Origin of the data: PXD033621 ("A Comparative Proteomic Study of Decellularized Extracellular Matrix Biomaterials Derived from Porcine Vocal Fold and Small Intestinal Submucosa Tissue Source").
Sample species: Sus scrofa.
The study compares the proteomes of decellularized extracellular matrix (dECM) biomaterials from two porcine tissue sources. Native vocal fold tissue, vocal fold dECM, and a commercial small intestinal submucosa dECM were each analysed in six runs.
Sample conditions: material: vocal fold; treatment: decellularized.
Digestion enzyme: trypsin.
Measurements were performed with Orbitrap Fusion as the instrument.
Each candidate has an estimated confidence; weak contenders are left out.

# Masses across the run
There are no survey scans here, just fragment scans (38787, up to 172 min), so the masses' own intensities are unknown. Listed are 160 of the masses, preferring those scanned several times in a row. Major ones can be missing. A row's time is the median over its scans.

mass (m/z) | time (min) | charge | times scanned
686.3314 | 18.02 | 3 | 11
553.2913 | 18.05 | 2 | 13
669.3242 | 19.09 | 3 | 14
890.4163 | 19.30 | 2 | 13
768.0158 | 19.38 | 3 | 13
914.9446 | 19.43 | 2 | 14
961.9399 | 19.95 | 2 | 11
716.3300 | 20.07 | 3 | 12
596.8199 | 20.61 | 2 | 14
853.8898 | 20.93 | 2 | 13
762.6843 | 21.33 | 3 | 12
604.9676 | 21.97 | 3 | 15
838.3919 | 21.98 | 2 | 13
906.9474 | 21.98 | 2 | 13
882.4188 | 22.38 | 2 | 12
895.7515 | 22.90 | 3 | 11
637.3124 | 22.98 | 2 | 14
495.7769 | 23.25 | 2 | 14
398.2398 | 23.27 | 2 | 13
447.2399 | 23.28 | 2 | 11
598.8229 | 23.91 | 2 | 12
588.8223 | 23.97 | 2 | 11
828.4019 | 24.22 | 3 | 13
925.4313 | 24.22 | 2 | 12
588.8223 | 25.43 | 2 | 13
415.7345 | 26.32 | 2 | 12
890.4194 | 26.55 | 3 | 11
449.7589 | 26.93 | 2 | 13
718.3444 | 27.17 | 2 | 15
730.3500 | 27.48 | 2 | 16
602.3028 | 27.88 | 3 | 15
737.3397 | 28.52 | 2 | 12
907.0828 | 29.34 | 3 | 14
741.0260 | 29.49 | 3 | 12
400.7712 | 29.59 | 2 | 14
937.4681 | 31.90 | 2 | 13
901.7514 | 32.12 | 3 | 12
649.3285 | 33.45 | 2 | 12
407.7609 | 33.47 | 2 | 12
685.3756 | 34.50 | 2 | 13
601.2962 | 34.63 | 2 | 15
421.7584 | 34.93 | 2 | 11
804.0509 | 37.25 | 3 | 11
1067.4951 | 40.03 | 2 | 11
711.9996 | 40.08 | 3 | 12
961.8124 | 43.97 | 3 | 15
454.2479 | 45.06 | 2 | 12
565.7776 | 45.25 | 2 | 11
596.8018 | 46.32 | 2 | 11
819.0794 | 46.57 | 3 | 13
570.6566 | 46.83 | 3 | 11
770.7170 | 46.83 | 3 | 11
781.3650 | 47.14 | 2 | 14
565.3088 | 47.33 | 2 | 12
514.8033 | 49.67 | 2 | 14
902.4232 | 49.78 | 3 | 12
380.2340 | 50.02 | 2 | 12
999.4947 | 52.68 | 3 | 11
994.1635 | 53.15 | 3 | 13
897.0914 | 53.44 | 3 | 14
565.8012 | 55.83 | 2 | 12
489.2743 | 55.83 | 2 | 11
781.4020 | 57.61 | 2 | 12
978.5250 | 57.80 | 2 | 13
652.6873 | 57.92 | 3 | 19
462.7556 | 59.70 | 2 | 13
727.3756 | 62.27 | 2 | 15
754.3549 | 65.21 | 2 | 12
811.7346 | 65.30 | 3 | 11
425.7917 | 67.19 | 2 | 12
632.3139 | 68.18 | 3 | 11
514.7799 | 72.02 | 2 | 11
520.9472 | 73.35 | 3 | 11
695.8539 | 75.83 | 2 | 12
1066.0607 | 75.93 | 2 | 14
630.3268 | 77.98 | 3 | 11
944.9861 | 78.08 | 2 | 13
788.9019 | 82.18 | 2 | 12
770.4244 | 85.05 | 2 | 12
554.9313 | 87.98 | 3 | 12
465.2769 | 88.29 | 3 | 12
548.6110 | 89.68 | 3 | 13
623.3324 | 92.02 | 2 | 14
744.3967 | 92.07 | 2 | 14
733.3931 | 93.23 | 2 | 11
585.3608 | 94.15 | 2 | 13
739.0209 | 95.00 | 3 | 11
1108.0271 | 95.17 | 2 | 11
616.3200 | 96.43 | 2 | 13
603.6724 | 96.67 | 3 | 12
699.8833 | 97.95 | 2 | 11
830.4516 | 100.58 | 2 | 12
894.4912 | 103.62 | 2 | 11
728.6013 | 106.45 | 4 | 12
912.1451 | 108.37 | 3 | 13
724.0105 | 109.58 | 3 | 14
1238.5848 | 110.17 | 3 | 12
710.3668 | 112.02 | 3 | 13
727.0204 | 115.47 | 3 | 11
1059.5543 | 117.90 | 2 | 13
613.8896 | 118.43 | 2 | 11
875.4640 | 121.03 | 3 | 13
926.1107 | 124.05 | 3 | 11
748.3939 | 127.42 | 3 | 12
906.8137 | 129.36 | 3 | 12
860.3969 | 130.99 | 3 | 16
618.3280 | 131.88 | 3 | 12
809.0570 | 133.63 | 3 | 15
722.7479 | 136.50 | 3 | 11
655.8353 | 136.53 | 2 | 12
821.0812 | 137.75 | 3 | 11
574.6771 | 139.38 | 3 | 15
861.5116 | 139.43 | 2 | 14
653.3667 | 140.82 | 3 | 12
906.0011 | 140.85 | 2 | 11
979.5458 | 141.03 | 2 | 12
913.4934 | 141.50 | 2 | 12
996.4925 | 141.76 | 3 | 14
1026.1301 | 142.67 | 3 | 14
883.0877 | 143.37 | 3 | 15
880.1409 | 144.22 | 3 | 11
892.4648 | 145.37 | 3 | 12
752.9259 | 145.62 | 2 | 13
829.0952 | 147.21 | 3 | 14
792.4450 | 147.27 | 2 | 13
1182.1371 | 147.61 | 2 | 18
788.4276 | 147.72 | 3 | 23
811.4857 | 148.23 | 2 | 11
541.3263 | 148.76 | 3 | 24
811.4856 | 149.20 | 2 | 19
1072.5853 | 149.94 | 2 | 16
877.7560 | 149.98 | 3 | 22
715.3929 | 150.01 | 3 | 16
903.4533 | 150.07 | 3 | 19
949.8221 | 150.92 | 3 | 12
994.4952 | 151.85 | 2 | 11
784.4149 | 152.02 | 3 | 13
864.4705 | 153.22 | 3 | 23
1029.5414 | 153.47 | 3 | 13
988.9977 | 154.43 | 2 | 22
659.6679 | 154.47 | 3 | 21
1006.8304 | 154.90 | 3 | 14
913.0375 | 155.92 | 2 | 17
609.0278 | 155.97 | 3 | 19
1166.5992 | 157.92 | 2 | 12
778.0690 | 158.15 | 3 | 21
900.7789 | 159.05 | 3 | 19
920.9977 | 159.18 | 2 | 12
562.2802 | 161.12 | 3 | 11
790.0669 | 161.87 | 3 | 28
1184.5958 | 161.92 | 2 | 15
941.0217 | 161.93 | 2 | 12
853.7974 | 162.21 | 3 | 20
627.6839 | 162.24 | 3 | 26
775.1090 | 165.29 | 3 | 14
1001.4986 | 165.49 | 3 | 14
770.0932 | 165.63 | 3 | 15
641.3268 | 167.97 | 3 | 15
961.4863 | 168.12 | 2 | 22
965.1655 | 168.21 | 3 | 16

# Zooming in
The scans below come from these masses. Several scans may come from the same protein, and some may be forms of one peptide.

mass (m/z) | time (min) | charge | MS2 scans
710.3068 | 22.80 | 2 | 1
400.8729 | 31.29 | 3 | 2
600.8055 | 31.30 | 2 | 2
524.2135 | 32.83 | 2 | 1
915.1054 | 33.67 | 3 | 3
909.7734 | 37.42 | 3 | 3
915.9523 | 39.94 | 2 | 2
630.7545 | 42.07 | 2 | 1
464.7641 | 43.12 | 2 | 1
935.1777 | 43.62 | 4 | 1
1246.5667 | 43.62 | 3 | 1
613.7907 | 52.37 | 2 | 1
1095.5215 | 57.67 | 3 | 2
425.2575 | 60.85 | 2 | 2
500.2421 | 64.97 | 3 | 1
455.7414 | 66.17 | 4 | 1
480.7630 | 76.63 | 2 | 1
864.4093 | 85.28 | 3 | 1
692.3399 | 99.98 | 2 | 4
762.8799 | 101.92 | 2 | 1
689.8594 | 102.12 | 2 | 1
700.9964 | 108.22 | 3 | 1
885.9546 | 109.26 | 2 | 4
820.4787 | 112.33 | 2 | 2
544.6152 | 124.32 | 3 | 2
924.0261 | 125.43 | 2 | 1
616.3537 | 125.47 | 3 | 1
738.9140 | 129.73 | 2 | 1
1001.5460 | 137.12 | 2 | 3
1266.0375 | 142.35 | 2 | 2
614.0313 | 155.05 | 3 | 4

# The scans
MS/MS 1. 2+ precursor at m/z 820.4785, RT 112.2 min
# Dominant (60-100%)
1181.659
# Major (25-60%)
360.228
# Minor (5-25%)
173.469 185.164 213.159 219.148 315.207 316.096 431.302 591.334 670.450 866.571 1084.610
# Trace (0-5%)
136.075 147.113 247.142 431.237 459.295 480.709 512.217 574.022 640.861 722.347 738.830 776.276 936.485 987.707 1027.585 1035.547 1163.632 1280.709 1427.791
Suggested sequence: IVFVPGC[+58.0055]PVPLTIVK, probability 99%
Matched peaks:
147.113,y1
185.164,a2
213.159,b2
219.148,internal VF-CO
247.142,internal VF
316.096,internal PGC[+58.0055]
360.228,b3
431.302,a4
459.295,b4
512.217,internal PGC[+58.0055]PV
591.334,y11(2+)
640.861,y12(2+)
670.450,y6
866.571,y8
1027.585,y9
1084.610,y10
1181.659,y11
1427.791,y13

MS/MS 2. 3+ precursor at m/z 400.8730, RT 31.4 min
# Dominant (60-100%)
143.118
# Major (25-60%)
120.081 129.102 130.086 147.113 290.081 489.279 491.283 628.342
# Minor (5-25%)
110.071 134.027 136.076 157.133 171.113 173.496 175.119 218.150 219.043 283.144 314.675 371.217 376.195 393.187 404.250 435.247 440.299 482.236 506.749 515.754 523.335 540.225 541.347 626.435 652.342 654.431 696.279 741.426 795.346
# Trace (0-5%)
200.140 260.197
Suggested sequence: GLC[+58.0055]GAIHSSVAK, probability 99%
Matched peaks:
110.071,immonium H
129.102,y1-H2O
130.086,y1-NH3
143.118,a2
147.113,y1
171.113,b2
200.140,y2-H2O
218.150,y2
219.043,internal C[+58.0055]G
290.081,internal C[+58.0055]GA
314.675,y6(2+)
371.217,y7(2+)
404.250,y4
435.247,y9(2+)
491.283,y5
506.749,y10-H2O(2+)
515.754,y10(2+)
628.342,y6
741.426,y7

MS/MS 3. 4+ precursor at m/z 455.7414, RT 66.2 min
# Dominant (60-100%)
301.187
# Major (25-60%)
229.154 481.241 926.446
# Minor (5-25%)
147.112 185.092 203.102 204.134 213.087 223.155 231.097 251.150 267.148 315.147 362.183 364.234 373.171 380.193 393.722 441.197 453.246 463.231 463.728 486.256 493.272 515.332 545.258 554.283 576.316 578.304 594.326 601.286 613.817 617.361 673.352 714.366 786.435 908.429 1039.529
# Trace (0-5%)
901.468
Suggested sequence: TELHIPDLDLKEDPGK, probability 99%
Matched peaks:
147.112,y1
203.102,a2
204.134,y2
213.087,b2-H2O
223.155,internal LH-CO
231.097,b2
251.150,internal LH
301.187,y3
362.183,internal ELH-H2O
364.234,internal LHI
373.171,internal KED
380.193,internal ELH
393.722,y7(2+)
441.197,internal PDLD
453.246,a4
463.231,b4-H2O
481.241,b4
486.256,internal DLKE
545.258,y5
554.283,internal PDLDL
576.316,b5-H2O
594.326,b5
613.817,y11(2+)
673.352,y6
786.435,y7
901.468,y8

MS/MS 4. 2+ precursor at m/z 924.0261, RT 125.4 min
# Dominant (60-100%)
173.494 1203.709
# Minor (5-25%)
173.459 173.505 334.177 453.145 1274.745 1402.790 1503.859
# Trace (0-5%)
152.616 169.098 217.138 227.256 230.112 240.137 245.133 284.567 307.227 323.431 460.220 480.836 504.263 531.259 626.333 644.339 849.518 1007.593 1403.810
Suggested sequence: LMVTGAAPVSATVLTFLR, probability 90%
Matched peaks:
217.138,a2
230.112,internal TGA
245.133,b2
626.333,b7-H2O
644.339,b7
849.518,y7
1007.593,y9
1203.709,y11
1274.745,y12
1402.790,y14
1503.859,y15

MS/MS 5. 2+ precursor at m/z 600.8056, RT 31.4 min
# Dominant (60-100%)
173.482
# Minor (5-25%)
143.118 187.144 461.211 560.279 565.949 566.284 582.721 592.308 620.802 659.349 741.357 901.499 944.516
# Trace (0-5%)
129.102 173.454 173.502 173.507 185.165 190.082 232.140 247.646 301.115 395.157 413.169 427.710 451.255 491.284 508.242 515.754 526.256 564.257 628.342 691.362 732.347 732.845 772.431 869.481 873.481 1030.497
The same neutral mass as scan 2, in a different charge state and at about the same time. Shared peaks include scan 2's y5, y6 and y10(2+).
Suggested sequence: GLC[+58.0055]GAIHSSVAK, probability 90%
Matched peaks:
129.102,y1-H2O
143.118,a2
491.284,y5
515.754,y10(2+)
628.342,y6
869.481,y9
1030.497,y10

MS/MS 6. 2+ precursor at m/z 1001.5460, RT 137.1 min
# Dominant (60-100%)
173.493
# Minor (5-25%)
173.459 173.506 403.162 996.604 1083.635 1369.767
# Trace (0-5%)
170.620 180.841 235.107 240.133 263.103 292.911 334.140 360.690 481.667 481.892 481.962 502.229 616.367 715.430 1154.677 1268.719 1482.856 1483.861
Suggested sequence: DFASVLTNASPLAVNLLEK, probability 99%
Matched peaks:
235.107,a2
263.103,b2
334.140,b3
403.162,b4-H2O
502.229,b5-H2O
616.367,y5
715.430,y6
996.604,y9
1083.635,y10
1154.677,y11
1268.719,y12
1369.767,y13
1482.856,y14
1483.861,y14 13C

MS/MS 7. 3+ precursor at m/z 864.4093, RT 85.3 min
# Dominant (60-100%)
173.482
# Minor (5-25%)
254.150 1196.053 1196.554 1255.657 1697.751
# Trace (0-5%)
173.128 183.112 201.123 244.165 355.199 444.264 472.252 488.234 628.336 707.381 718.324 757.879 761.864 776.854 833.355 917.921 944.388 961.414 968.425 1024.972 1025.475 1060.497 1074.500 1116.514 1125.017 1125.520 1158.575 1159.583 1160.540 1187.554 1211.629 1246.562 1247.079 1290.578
Suggested sequence: VTAAEALTHPYFESLQDTEDEPK, probability 99%
Matched peaks:
173.128,a2
183.112,b2-H2O
201.123,b2
244.165,y2
254.150,b3-H2O
355.199,y3-H2O
488.234,y4
718.324,y6
833.355,y7
917.921,y15(2+)
944.388,y8-NH3
961.414,y8
968.425,y16(2+)
1024.972,y17(2+)
1025.475,y17(2+) 13C
1060.497,y18(2+)
1074.500,y9
1116.514,y19-NH3(2+)
1125.017,y19(2+)
1125.520,y19(2+) 13C
1160.540,y20(2+)
1187.554,y21-NH3(2+)
1196.053,y21(2+)
1196.554,y21(2+) 13C
1246.562,y22(2+)
1290.578,y11
1697.751,y14

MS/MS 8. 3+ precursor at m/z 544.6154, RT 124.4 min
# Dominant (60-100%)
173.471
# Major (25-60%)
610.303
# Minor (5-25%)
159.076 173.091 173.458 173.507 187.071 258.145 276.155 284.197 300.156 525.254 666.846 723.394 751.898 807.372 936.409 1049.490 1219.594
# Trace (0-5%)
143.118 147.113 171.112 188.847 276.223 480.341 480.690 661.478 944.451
Suggested sequence: Q[+0.9840]GLLAVIDAHDTSYK, probability 90%
Matched peaks:
143.118,internal GL-CO
147.113,y1
159.076,a2
171.112,internal GL
187.071,b2
284.197,internal GLL
300.156,b3
525.254,y9(2+)
610.303,y11(2+)
666.846,y12(2+)
723.394,y13(2+)
751.898,y14(2+)
936.409,y8
1049.490,y9
1219.594,y11

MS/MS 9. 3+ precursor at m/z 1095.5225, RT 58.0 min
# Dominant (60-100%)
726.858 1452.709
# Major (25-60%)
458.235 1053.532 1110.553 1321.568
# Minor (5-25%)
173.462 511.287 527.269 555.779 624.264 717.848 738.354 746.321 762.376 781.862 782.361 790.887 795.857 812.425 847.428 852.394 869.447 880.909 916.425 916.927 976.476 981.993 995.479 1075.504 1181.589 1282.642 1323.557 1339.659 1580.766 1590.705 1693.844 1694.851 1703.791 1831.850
Suggested sequence: GLP[+15.9949]GTPGTDGP[+15.9949]KGASGPAGPP[+15.9949]GAQGPP[+15.9949]GLQGMPGER, probability 15%; GLP[+15.9949]GTP[+15.9949]GTDGPKGASGPAGPP[+15.9949]GAQGP[+15.9949]PGLQGMPGER, probability 15%
Positional isomers that this scan does not fully resolve.
Matched peaks, taking the likeliest candidate:
555.779,b12(2+)
790.887,y16(2+)
869.447,y8-H2O
1110.553,b12
1339.659,y13
1580.766,y16

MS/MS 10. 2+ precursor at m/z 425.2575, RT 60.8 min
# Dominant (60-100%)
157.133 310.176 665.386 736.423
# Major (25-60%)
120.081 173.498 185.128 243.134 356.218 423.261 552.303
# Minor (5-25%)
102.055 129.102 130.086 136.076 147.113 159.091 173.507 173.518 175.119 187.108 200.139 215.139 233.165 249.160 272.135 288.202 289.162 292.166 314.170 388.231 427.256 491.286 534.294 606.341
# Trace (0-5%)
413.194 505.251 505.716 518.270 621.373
Suggested sequence: IAELIYK, probability 45%; LALELYK, probability 45%
Another sequence also explains some of the peaks.
Matched peaks, taking the likeliest candidate:
102.055,immonium E
129.102,y1-H2O
130.086,y1-NH3
136.076,immonium Y
147.113,y1
157.133,a2
185.128,b2
215.139,internal EL-CO
243.134,internal EL
292.166,y2-H2O
310.176,y2
314.170,b3
356.218,internal ELI
423.261,y3
427.256,b4
665.386,y5
736.423,y6

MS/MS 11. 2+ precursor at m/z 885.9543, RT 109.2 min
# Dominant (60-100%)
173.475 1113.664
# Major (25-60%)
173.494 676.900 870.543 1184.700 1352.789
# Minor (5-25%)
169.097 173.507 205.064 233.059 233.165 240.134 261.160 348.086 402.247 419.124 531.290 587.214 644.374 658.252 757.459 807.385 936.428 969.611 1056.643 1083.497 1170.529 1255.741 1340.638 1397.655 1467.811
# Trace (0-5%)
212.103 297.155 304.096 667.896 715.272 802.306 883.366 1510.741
Suggested sequence: AC[+58.0055]ADPAAGSVILLENLR, probability 99%
Matched peaks:
169.097,internal PA
205.064,a2
233.059,b2
240.134,internal PAA
297.155,internal PAAG
304.096,b3
348.086,internal C[+58.0055]AD
402.247,y3
419.124,b4
531.290,y4
587.214,b6
644.374,y5
658.252,b7
667.896,y13-H2O(2+)
676.900,y13(2+)
715.272,b8
757.459,y6
802.306,b9
870.543,y7
883.366,b10-H2O
969.611,y8
1056.643,y9
1113.664,y10
1184.700,y11
1255.741,y12
1352.789,y13
1467.811,y14

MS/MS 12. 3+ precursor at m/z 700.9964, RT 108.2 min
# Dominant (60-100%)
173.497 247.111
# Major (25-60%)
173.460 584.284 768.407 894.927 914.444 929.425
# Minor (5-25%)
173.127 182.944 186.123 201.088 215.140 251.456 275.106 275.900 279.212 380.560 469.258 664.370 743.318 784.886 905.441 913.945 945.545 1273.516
Suggested sequence: C[+58.0055]LEEGKLVNQC[+58.0055]ALDFFR, probability 90%
Matched peaks:
186.123,internal GK
247.111,a2
275.106,b2
469.258,y3
584.284,y4
768.407,y6
905.441,y15-NH3(2+)
913.945,y15(2+)
914.444,y15(2+) 13C
929.425,y7

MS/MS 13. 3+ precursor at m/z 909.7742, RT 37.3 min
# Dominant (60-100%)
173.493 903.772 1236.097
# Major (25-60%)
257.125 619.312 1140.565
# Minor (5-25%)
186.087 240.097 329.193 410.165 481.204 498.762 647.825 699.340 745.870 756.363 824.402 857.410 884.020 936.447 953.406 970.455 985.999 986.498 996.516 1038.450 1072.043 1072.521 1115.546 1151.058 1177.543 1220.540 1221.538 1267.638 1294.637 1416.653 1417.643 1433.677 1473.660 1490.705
Suggested sequence: QGAP[+15.9949]GASGDRGPP[+15.9949]GPVGPP[+15.9949]GLTGPSGEPGR, probability 35%
Matched peaks:
186.087,b2
240.097,b3-NH3
257.125,b3
329.193,y3
410.165,b5-NH3
481.204,b6-NH3
619.312,y13(2+)
647.825,y14(2+)
699.340,y7
756.363,y8
824.402,y27(3+)
857.410,y9
903.772,prec-H2O(3+)
953.406,b11-NH3
985.999,y21(2+)
986.498,y21(2+) 13C
1115.546,y24(2+)
1140.565,y12
1151.058,y25(2+)
1236.097,y27(2+)
1294.637,y14
1416.653,b16-NH3
1433.677,b16
1473.660,b17-NH3
1490.705,b17

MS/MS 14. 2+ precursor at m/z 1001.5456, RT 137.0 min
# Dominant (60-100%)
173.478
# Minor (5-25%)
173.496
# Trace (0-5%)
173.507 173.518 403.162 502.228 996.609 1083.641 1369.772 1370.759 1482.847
Same precursor as scan 6 and at about the same time. The peaks in common include scan 6's y9, y10, y13 and y14.
Suggested sequence: DFASVLTNASPLAVNLLEK, probability 60%
Matched peaks:
403.162,b4-H2O
502.228,b5-H2O
996.609,y9
1083.641,y10
1369.772,y13
1482.847,y14

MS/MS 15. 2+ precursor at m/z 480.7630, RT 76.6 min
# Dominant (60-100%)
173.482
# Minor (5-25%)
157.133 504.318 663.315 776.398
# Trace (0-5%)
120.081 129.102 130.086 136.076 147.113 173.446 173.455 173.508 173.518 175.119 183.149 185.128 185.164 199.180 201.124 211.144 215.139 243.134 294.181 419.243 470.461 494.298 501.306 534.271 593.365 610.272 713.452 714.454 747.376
Suggested sequence: AILEDMLR, probability 99%
Matched peaks:
157.133,a2
175.119,y1
185.128,b2
419.243,y3
534.271,y4
663.315,y5
776.398,y6
Probable co-eluting peptide: KTVTAMDVVYALK (3+), giving y1 147.113, y4 494.298, b5 501.306, y5 593.365, b7 747.376

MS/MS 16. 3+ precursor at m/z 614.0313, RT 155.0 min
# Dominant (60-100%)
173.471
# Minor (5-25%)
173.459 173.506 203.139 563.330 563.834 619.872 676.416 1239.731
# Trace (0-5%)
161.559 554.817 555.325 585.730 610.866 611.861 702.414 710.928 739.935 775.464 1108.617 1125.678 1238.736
Suggested sequence: QAVITKELIEIISGAAAL, probability 60%
Matched peaks:
203.139,y2
554.817,b10-NH3(2+)
563.330,b10(2+)
563.834,b10(2+) 13C
610.866,b11-H2O(2+)
619.872,b11(2+)
676.416,b12(2+)
710.928,b13-H2O(2+)
1108.617,b10-NH3
1238.736,b11
1239.731,b11 13C

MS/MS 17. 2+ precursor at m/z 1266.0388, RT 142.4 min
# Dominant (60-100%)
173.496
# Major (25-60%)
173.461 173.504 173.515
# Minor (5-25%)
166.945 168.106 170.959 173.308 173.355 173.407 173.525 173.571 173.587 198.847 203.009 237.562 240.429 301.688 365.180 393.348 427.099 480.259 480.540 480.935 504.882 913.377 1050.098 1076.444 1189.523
Suggested sequence: SLDDSC[+58.0055]SQLTSFLYSFC[+58.0055]QQSR, probability 60%
Matched peaks:
913.377,y7
1076.444,y8
1189.523,y9

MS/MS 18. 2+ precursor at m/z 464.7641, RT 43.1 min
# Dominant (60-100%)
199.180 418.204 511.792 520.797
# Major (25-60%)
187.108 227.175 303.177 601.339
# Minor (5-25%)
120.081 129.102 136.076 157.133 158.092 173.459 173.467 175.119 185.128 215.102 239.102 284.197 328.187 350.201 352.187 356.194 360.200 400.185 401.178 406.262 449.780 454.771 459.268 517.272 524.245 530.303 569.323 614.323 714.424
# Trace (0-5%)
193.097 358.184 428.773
Suggested sequence: DVLAAVGQR, probability 99%
Matched peaks:
158.092,y1-NH3
175.119,y1
187.108,a2
215.102,b2
284.197,internal VLA
303.177,y2
328.187,b3
356.194,internal AVGQ
360.200,y3
459.268,y4
530.303,y5
569.323,b6
601.339,y6
714.424,y7

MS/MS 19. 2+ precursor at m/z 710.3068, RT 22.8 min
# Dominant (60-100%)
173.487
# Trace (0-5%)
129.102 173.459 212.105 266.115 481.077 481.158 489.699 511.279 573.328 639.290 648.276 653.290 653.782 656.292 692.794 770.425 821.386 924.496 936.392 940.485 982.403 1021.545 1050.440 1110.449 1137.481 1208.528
Suggested sequence: NPASNDSC[+58.0055]PSLEK, probability 99%
Matched peaks:
129.102,y1-H2O
212.105,b2
266.115,b3-NH3
573.328,y5
653.290,y12(2+)
821.386,y7
936.392,y8
1050.440,y9
1137.481,y10
1208.528,y11

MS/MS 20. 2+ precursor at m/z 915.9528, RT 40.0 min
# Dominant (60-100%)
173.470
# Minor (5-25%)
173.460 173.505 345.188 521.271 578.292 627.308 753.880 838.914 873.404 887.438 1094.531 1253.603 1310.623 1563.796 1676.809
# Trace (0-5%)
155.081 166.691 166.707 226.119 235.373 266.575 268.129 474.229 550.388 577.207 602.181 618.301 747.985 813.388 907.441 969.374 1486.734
Suggested sequence: GPP[+15.9949]GPVGPP[+15.9949]GLTGPSGEP[+15.9949]GR, probability 35%
Matched peaks:
155.081,b2
268.129,b3
345.188,y3
474.229,y4
521.271,b6
578.292,b7
618.301,y13-H2O(2+)
627.308,y13(2+)
753.880,y16(2+)
838.914,y18(2+)
873.404,y9
887.438,y19(2+)
907.441,prec-NH3(2+)
1253.603,y13
1310.623,y14
1676.809,y18

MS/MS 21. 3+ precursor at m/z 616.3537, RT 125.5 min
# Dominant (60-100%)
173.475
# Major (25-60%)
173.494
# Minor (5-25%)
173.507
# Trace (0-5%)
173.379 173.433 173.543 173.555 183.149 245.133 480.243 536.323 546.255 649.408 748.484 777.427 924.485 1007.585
Suggested sequence: LMVTGAAPVSATVLTFLR, probability 90%
Matched peaks:
245.133,b2
536.323,y4
649.408,y5
748.484,y6
1007.585,y9

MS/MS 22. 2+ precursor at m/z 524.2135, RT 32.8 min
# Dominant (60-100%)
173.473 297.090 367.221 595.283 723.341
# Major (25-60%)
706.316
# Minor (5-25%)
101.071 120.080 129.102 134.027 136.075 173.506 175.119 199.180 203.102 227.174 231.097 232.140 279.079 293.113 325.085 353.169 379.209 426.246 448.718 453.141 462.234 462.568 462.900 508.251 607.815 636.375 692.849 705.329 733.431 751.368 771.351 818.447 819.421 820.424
Suggested sequence: C[+58.0055]YQSEFGR, probability 99%
Matched peaks:
101.071,immonium Q
120.080,immonium F
134.027,a1
136.075,immonium Y
175.119,y1
232.140,y2
297.090,a2
325.085,b2
353.169,y6-H2O(2+)
379.209,y3
453.141,b3
508.251,y4
595.283,y5
705.329,y6-H2O
706.316,y6-NH3
723.341,y6

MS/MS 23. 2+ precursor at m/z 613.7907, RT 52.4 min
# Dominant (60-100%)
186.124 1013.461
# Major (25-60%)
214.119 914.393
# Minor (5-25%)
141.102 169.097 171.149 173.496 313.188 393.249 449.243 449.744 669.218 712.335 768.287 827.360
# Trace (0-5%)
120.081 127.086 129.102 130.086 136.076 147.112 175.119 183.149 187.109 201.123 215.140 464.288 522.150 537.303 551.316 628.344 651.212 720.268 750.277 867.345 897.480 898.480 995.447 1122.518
Suggested sequence: NVVSDC[+58.0055]SAFVK, probability 99%
Matched peaks:
120.081,immonium F
129.102,y1-H2O
130.086,y1-NH3
147.112,y1
169.097,internal VS-H2O
186.124,a2
187.109,internal VS
214.119,b2
313.188,b3
393.249,y3
464.288,y4
551.316,y5
712.335,y6
827.360,y7
914.393,y8
995.447,y9-H2O
1013.461,y9

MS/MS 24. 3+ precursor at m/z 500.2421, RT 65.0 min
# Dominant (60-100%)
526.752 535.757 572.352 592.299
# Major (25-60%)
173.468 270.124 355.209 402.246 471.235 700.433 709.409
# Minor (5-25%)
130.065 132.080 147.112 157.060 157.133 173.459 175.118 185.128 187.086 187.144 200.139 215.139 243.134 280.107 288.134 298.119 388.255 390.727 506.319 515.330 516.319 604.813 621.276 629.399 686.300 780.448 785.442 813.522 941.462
Suggested sequence: EWIEC[+58.0055]AHGIGGIR, probability 99%
Matched peaks:
175.118,y1
288.134,a2
298.119,b2-H2O
355.209,y7(2+)
390.727,y8(2+)
402.246,y4
471.235,y9(2+)
515.330,y5
526.752,y10-H2O(2+)
535.757,y10(2+)
572.352,y6
592.299,y11(2+)
709.409,y7
780.448,y8
941.462,y9
Probable co-eluting peptide: IEDEQALAIQLQK (3+), giving y1 147.112, b2 243.134, y3 388.255, y5 629.399, b6 686.300, y6 700.433, y7 813.522

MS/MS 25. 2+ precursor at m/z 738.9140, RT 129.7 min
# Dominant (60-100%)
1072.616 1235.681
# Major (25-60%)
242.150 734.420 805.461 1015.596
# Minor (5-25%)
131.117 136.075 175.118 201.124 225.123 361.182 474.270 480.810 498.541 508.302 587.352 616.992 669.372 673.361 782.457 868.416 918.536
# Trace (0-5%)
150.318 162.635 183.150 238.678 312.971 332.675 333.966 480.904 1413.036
Suggested sequence: LQYGPLAFILGER, probability 99%
Matched peaks:
136.075,immonium Y
175.118,y1
225.123,b2-NH3
242.150,b2
361.182,y3
474.270,y4
508.302,y9(2+)
587.352,y5
673.361,y12-H2O(2+)
734.420,y6
805.461,y7
918.536,y8
1015.596,y9
1072.616,y10
1235.681,y11

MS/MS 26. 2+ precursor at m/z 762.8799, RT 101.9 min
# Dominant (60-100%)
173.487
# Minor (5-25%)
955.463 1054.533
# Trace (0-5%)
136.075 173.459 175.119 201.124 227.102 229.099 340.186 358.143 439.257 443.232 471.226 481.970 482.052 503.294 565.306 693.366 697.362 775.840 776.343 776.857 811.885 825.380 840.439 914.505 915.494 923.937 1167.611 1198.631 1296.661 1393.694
Suggested sequence: MPELVDFQQYVR, probability 99%
Matched peaks:
136.075,immonium Y
175.119,y1
229.099,b2
340.186,internal PEL
358.143,b3
439.257,internal PELV
443.232,a4
471.226,b4
565.306,y4
693.366,y5
697.362,y11(2+)
840.439,y6
955.463,y7
1054.533,y8
1167.611,y9
1296.661,y10
1393.694,y11

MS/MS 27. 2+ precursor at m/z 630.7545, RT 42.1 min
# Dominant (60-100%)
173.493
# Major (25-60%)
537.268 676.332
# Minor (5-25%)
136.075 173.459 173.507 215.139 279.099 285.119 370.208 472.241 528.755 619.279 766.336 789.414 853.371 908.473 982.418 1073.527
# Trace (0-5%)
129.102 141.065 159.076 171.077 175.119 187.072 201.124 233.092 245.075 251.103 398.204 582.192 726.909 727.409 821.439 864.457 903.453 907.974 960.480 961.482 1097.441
Suggested sequence: YDESFDDVDR, probability 99%
Matched peaks:
136.075,immonium Y
175.119,y1
251.103,a2
279.099,b2
619.279,y5
766.336,y6
853.371,y7
982.418,y8
1097.441,y9

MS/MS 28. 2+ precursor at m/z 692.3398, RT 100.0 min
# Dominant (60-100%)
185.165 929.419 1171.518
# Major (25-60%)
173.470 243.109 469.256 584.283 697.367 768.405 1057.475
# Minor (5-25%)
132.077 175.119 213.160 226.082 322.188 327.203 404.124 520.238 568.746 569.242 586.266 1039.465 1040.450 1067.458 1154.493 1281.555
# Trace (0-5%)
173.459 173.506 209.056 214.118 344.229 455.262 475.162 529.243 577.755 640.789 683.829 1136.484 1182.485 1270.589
Compared with scan 12, this peptide measures about 717.30 Da lighter. Shared peaks include scan 12's y3, y4, y6 and y7.
Suggested sequence: LVNQC[+58.0055]ALDFFR, probability 99%
Matched peaks:
175.119,y1
185.165,a2
213.160,b2
214.118,internal VN
243.109,internal NQ
322.188,y2
327.203,b3
404.124,internal NQC[+58.0055]
455.262,b4
469.256,y3
475.162,internal NQC[+58.0055]A
520.238,y8-H2O(2+)
529.243,y8(2+)
577.755,y9-NH3(2+)
584.283,y4
586.266,y9(2+)
683.829,prec-NH3(2+)
697.367,y5
768.405,y6
929.419,y7
1039.465,y8-H2O
1040.450,y8-NH3
1057.475,y8
1154.493,y9-NH3
1171.518,y9
1270.589,y10

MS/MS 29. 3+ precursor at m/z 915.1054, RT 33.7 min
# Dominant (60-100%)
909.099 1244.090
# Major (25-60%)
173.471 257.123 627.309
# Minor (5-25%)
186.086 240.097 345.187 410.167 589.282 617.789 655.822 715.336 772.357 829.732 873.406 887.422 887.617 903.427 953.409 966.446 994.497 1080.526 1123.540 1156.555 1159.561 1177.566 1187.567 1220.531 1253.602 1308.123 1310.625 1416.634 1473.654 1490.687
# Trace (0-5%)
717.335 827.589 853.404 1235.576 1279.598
Suggested sequence: QGAP[+15.9949]GASGDRGPP[+15.9949]GPVGPP[+15.9949]GLTGPSGEP[+15.9949]GR, probability 35%
Matched peaks:
186.086,b2
240.097,b3-NH3
257.123,b3
345.187,y3
410.167,b5-NH3
627.309,y13(2+)
655.822,y14(2+)
715.336,y7
717.335,b16(2+)
772.357,y8
829.732,y27(3+)
853.404,y28(3+)
873.406,y9
909.099,prec-H2O(3+)
953.409,b11-NH3
1123.540,y24(2+)
1156.555,y12
1187.567,y26(2+)
1220.531,b14-NH3
1235.576,y27-NH3(2+)
1244.090,y27(2+)
1253.602,y13
1279.598,y28(2+)
1308.123,y29(2+)
1310.625,y14
1416.634,b16-NH3
1473.654,b17-NH3
1490.687,b17

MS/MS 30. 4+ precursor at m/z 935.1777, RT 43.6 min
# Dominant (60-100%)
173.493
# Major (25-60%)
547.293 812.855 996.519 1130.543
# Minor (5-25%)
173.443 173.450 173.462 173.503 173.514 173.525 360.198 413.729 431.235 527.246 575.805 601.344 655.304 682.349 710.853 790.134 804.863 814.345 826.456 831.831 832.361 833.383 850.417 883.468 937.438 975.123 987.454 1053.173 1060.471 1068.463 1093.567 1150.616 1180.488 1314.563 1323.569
Suggested sequence: AGDP[+15.9949]GLQGPAGP[+15.9949]P[+15.9949]GEKGEP[+15.9949]GEDGPSGPDGPP[+15.9949]GPQGLAGQR, probability 10%; AGDP[+15.9949]GLQGPAGPP[+15.9949]GEKGEP[+15.9949]GEDGPSGP[+15.9949]DGPP[+15.9949]GPQGLAGQR, probability 10%; AGDP[+15.9949]GLQGPAGPP[+15.9949]GEKGEP[+15.9949]GEDGP[+15.9949]SGPDGPP[+15.9949]GPQGLAGQR, probability 10%
Positional isomers that this scan does not fully resolve.
Matched peaks, taking the likeliest candidate:
360.198,y3
413.729,y8(2+)
431.235,y4
527.246,b6
547.293,y11(2+)
575.805,y12(2+)
601.344,y6
655.304,b7
826.456,y8
883.468,y9
937.438,b11
996.519,y10
1093.567,y11
1150.616,y12
1314.563,b29-NH3(2+)

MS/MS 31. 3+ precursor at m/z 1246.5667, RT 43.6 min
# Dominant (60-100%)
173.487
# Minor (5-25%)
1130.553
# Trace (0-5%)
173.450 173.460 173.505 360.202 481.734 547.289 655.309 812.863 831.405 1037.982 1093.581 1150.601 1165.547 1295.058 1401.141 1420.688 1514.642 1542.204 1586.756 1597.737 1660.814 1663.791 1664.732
Suggested sequence: AGDP[+15.9949]GLQGPAGP[+15.9949]P[+15.9949]GEKGEP[+15.9949]GEDGPSGPDGPP[+15.9949]GPQGLAGQR, probability 30%
Matched peaks:
360.202,y3
547.289,y11(2+)
655.309,b7
1037.982,y22(2+)
1093.581,y11
1150.601,y12
1165.547,y37(3+)
1401.141,y29(2+)
1542.204,y33(2+)
1586.756,y17-NH3
1597.737,y34-NH3(2+)
1660.814,y18

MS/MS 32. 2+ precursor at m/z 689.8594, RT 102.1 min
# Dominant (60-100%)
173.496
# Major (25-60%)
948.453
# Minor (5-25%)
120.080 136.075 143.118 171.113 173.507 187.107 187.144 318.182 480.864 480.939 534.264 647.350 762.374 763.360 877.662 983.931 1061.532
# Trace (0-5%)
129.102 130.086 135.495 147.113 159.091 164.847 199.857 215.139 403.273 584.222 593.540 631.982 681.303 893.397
Suggested sequence: VAFLWDLGSGSAR, probability 99%
Matched peaks:
120.080,immonium F
143.118,a2
159.091,immonium W
171.113,b2
318.182,b3
534.264,y6
647.350,y7
762.374,y8
948.453,y9
1061.532,y10

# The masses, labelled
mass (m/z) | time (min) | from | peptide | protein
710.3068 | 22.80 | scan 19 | NPASNDSC[+58.0055]PSLEK | JPH1
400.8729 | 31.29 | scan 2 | GLC[+58.0055]GAIHSSVAK | ATP5F1C
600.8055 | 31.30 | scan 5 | GLC[+58.0055]GAIHSSVAK | ATP5F1C
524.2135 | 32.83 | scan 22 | C[+58.0055]YQSEFGR | ANXA7
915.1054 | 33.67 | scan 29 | QGAP[+15.9949]GASGDRGPP[+15.9949]GPVGPP[+15.9949]GLTGPSGEP[+15.9949]GR (only a guess) | COL2A1, if the peptide is right
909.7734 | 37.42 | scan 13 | QGAP[+15.9949]GASGDRGPP[+15.9949]GPVGPP[+15.9949]GLTGPSGEPGR (only a guess) | COL2A1, if the peptide is right
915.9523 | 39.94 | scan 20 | GPP[+15.9949]GPVGPP[+15.9949]GLTGPSGEP[+15.9949]GR (only a guess) | COL2A1, if the peptide is right
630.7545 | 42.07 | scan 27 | YDESFDDVDR | MAPK12
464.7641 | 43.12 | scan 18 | DVLAAVGQR | DHRS7B
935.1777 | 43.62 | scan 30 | AGDP[+15.9949]GLQGPAGP[+15.9949]P[+15.9949]GEKGEP[+15.9949]GEDGPSGPDGPP[+15.9949]GPQGLAGQR (only a guess) | COL2A1, if the peptide is right
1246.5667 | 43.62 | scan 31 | AGDP[+15.9949]GLQGPAGP[+15.9949]P[+15.9949]GEKGEP[+15.9949]GEDGPSGPDGPP[+15.9949]GPQGLAGQR (only a guess) | COL2A1, if the peptide is right
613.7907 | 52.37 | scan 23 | NVVSDC[+58.0055]SAFVK | ACSL1
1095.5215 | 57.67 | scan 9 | GLP[+15.9949]GTPGTDGP[+15.9949]KGASGPAGPP[+15.9949]GAQGPP[+15.9949]GLQGMPGER (only a guess) | COL2A1, if the peptide is right
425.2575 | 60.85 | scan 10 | IAELIYK (only a guess) | -
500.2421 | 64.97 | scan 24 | EWIEC[+58.0055]AHGIGGIR | NDUFS5
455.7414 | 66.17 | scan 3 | TELHIPDLDLKEDPGK | BSG
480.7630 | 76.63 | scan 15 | AILEDMLR | ACSL1
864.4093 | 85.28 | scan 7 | VTAAEALTHPYFESLQDTEDEPK | MAPK12
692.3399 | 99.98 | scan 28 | LVNQC[+58.0055]ALDFFR | NDUFA8
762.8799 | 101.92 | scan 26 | MPELVDFQQYVR | ACSL1
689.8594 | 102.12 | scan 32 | VAFLWDLGSGSAR | Basement membrane-specific heparan sulfate proteoglycan core protein (A0A480XDX5)
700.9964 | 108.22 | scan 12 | C[+58.0055]LEEGKLVNQC[+58.0055]ALDFFR | NDUFA8
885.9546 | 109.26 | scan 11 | AC[+58.0055]ADPAAGSVILLENLR | PGK1
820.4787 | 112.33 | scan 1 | IVFVPGC[+58.0055]PVPLTIVK | Arginine--tRNA ligase, cytoplasmic (A0A480TM87)
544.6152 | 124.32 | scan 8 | Q[+0.9840]GLLAVIDAHDTSYK | Basement membrane-specific heparan sulfate proteoglycan core protein (A0A480XDX5)
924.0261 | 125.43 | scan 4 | LMVTGAAPVSATVLTFLR | ACSL1
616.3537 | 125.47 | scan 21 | LMVTGAAPVSATVLTFLR | ACSL1
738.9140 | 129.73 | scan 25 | LQYGPLAFILGER | NADH dehydrogenase [ubiquinone] 1 alpha subcomplex subunit 10, mitochondrial (A0A8D0R3W6)
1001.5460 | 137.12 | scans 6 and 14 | DFASVLTNASPLAVNLLEK | MAPK12
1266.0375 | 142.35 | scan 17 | SLDDSC[+58.0055]SQLTSFLYSFC[+58.0055]QQSR (uncertain) | Glycogen [starch] synthase (A0A8D0UKD8), if the peptide is right
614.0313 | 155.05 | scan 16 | QAVITKELIEIISGAAAL (uncertain) | ATP5F1C, if the peptide is right

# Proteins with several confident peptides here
- Scans 4, 15, 21, 23 and 26: 4 peptides of Long-chain-fatty-acid--CoA ligase (ACSL1, A0A8D1VZ50). These scans cover residues 13-24, 365-375, 503-520 and 706-713 of its 771 residues.
- Scans 6, 7 and 27: 3 peptides of Mitogen-activated protein kinase (MAPK12, A0A8D1B2L6). These scans cover residues 414-432, 442-464 and 468-477 of its 509 residues. Scan 14 may belong here too.
- Scans 8 and 32: 2 peptides of Basement membrane-specific heparan sulfate proteoglycan core protein (A0A480XDX5). These scans cover residues 1961-1973 and 2183-2197 of its 2839 residues.
- Scans 12 and 28: 2 peptides of NADH dehydrogenase [ubiquinone] 1 alpha subcomplex subunit 8 (NDUFA8, F1SLR1). These scans cover residues 133-149 of its 249 residues.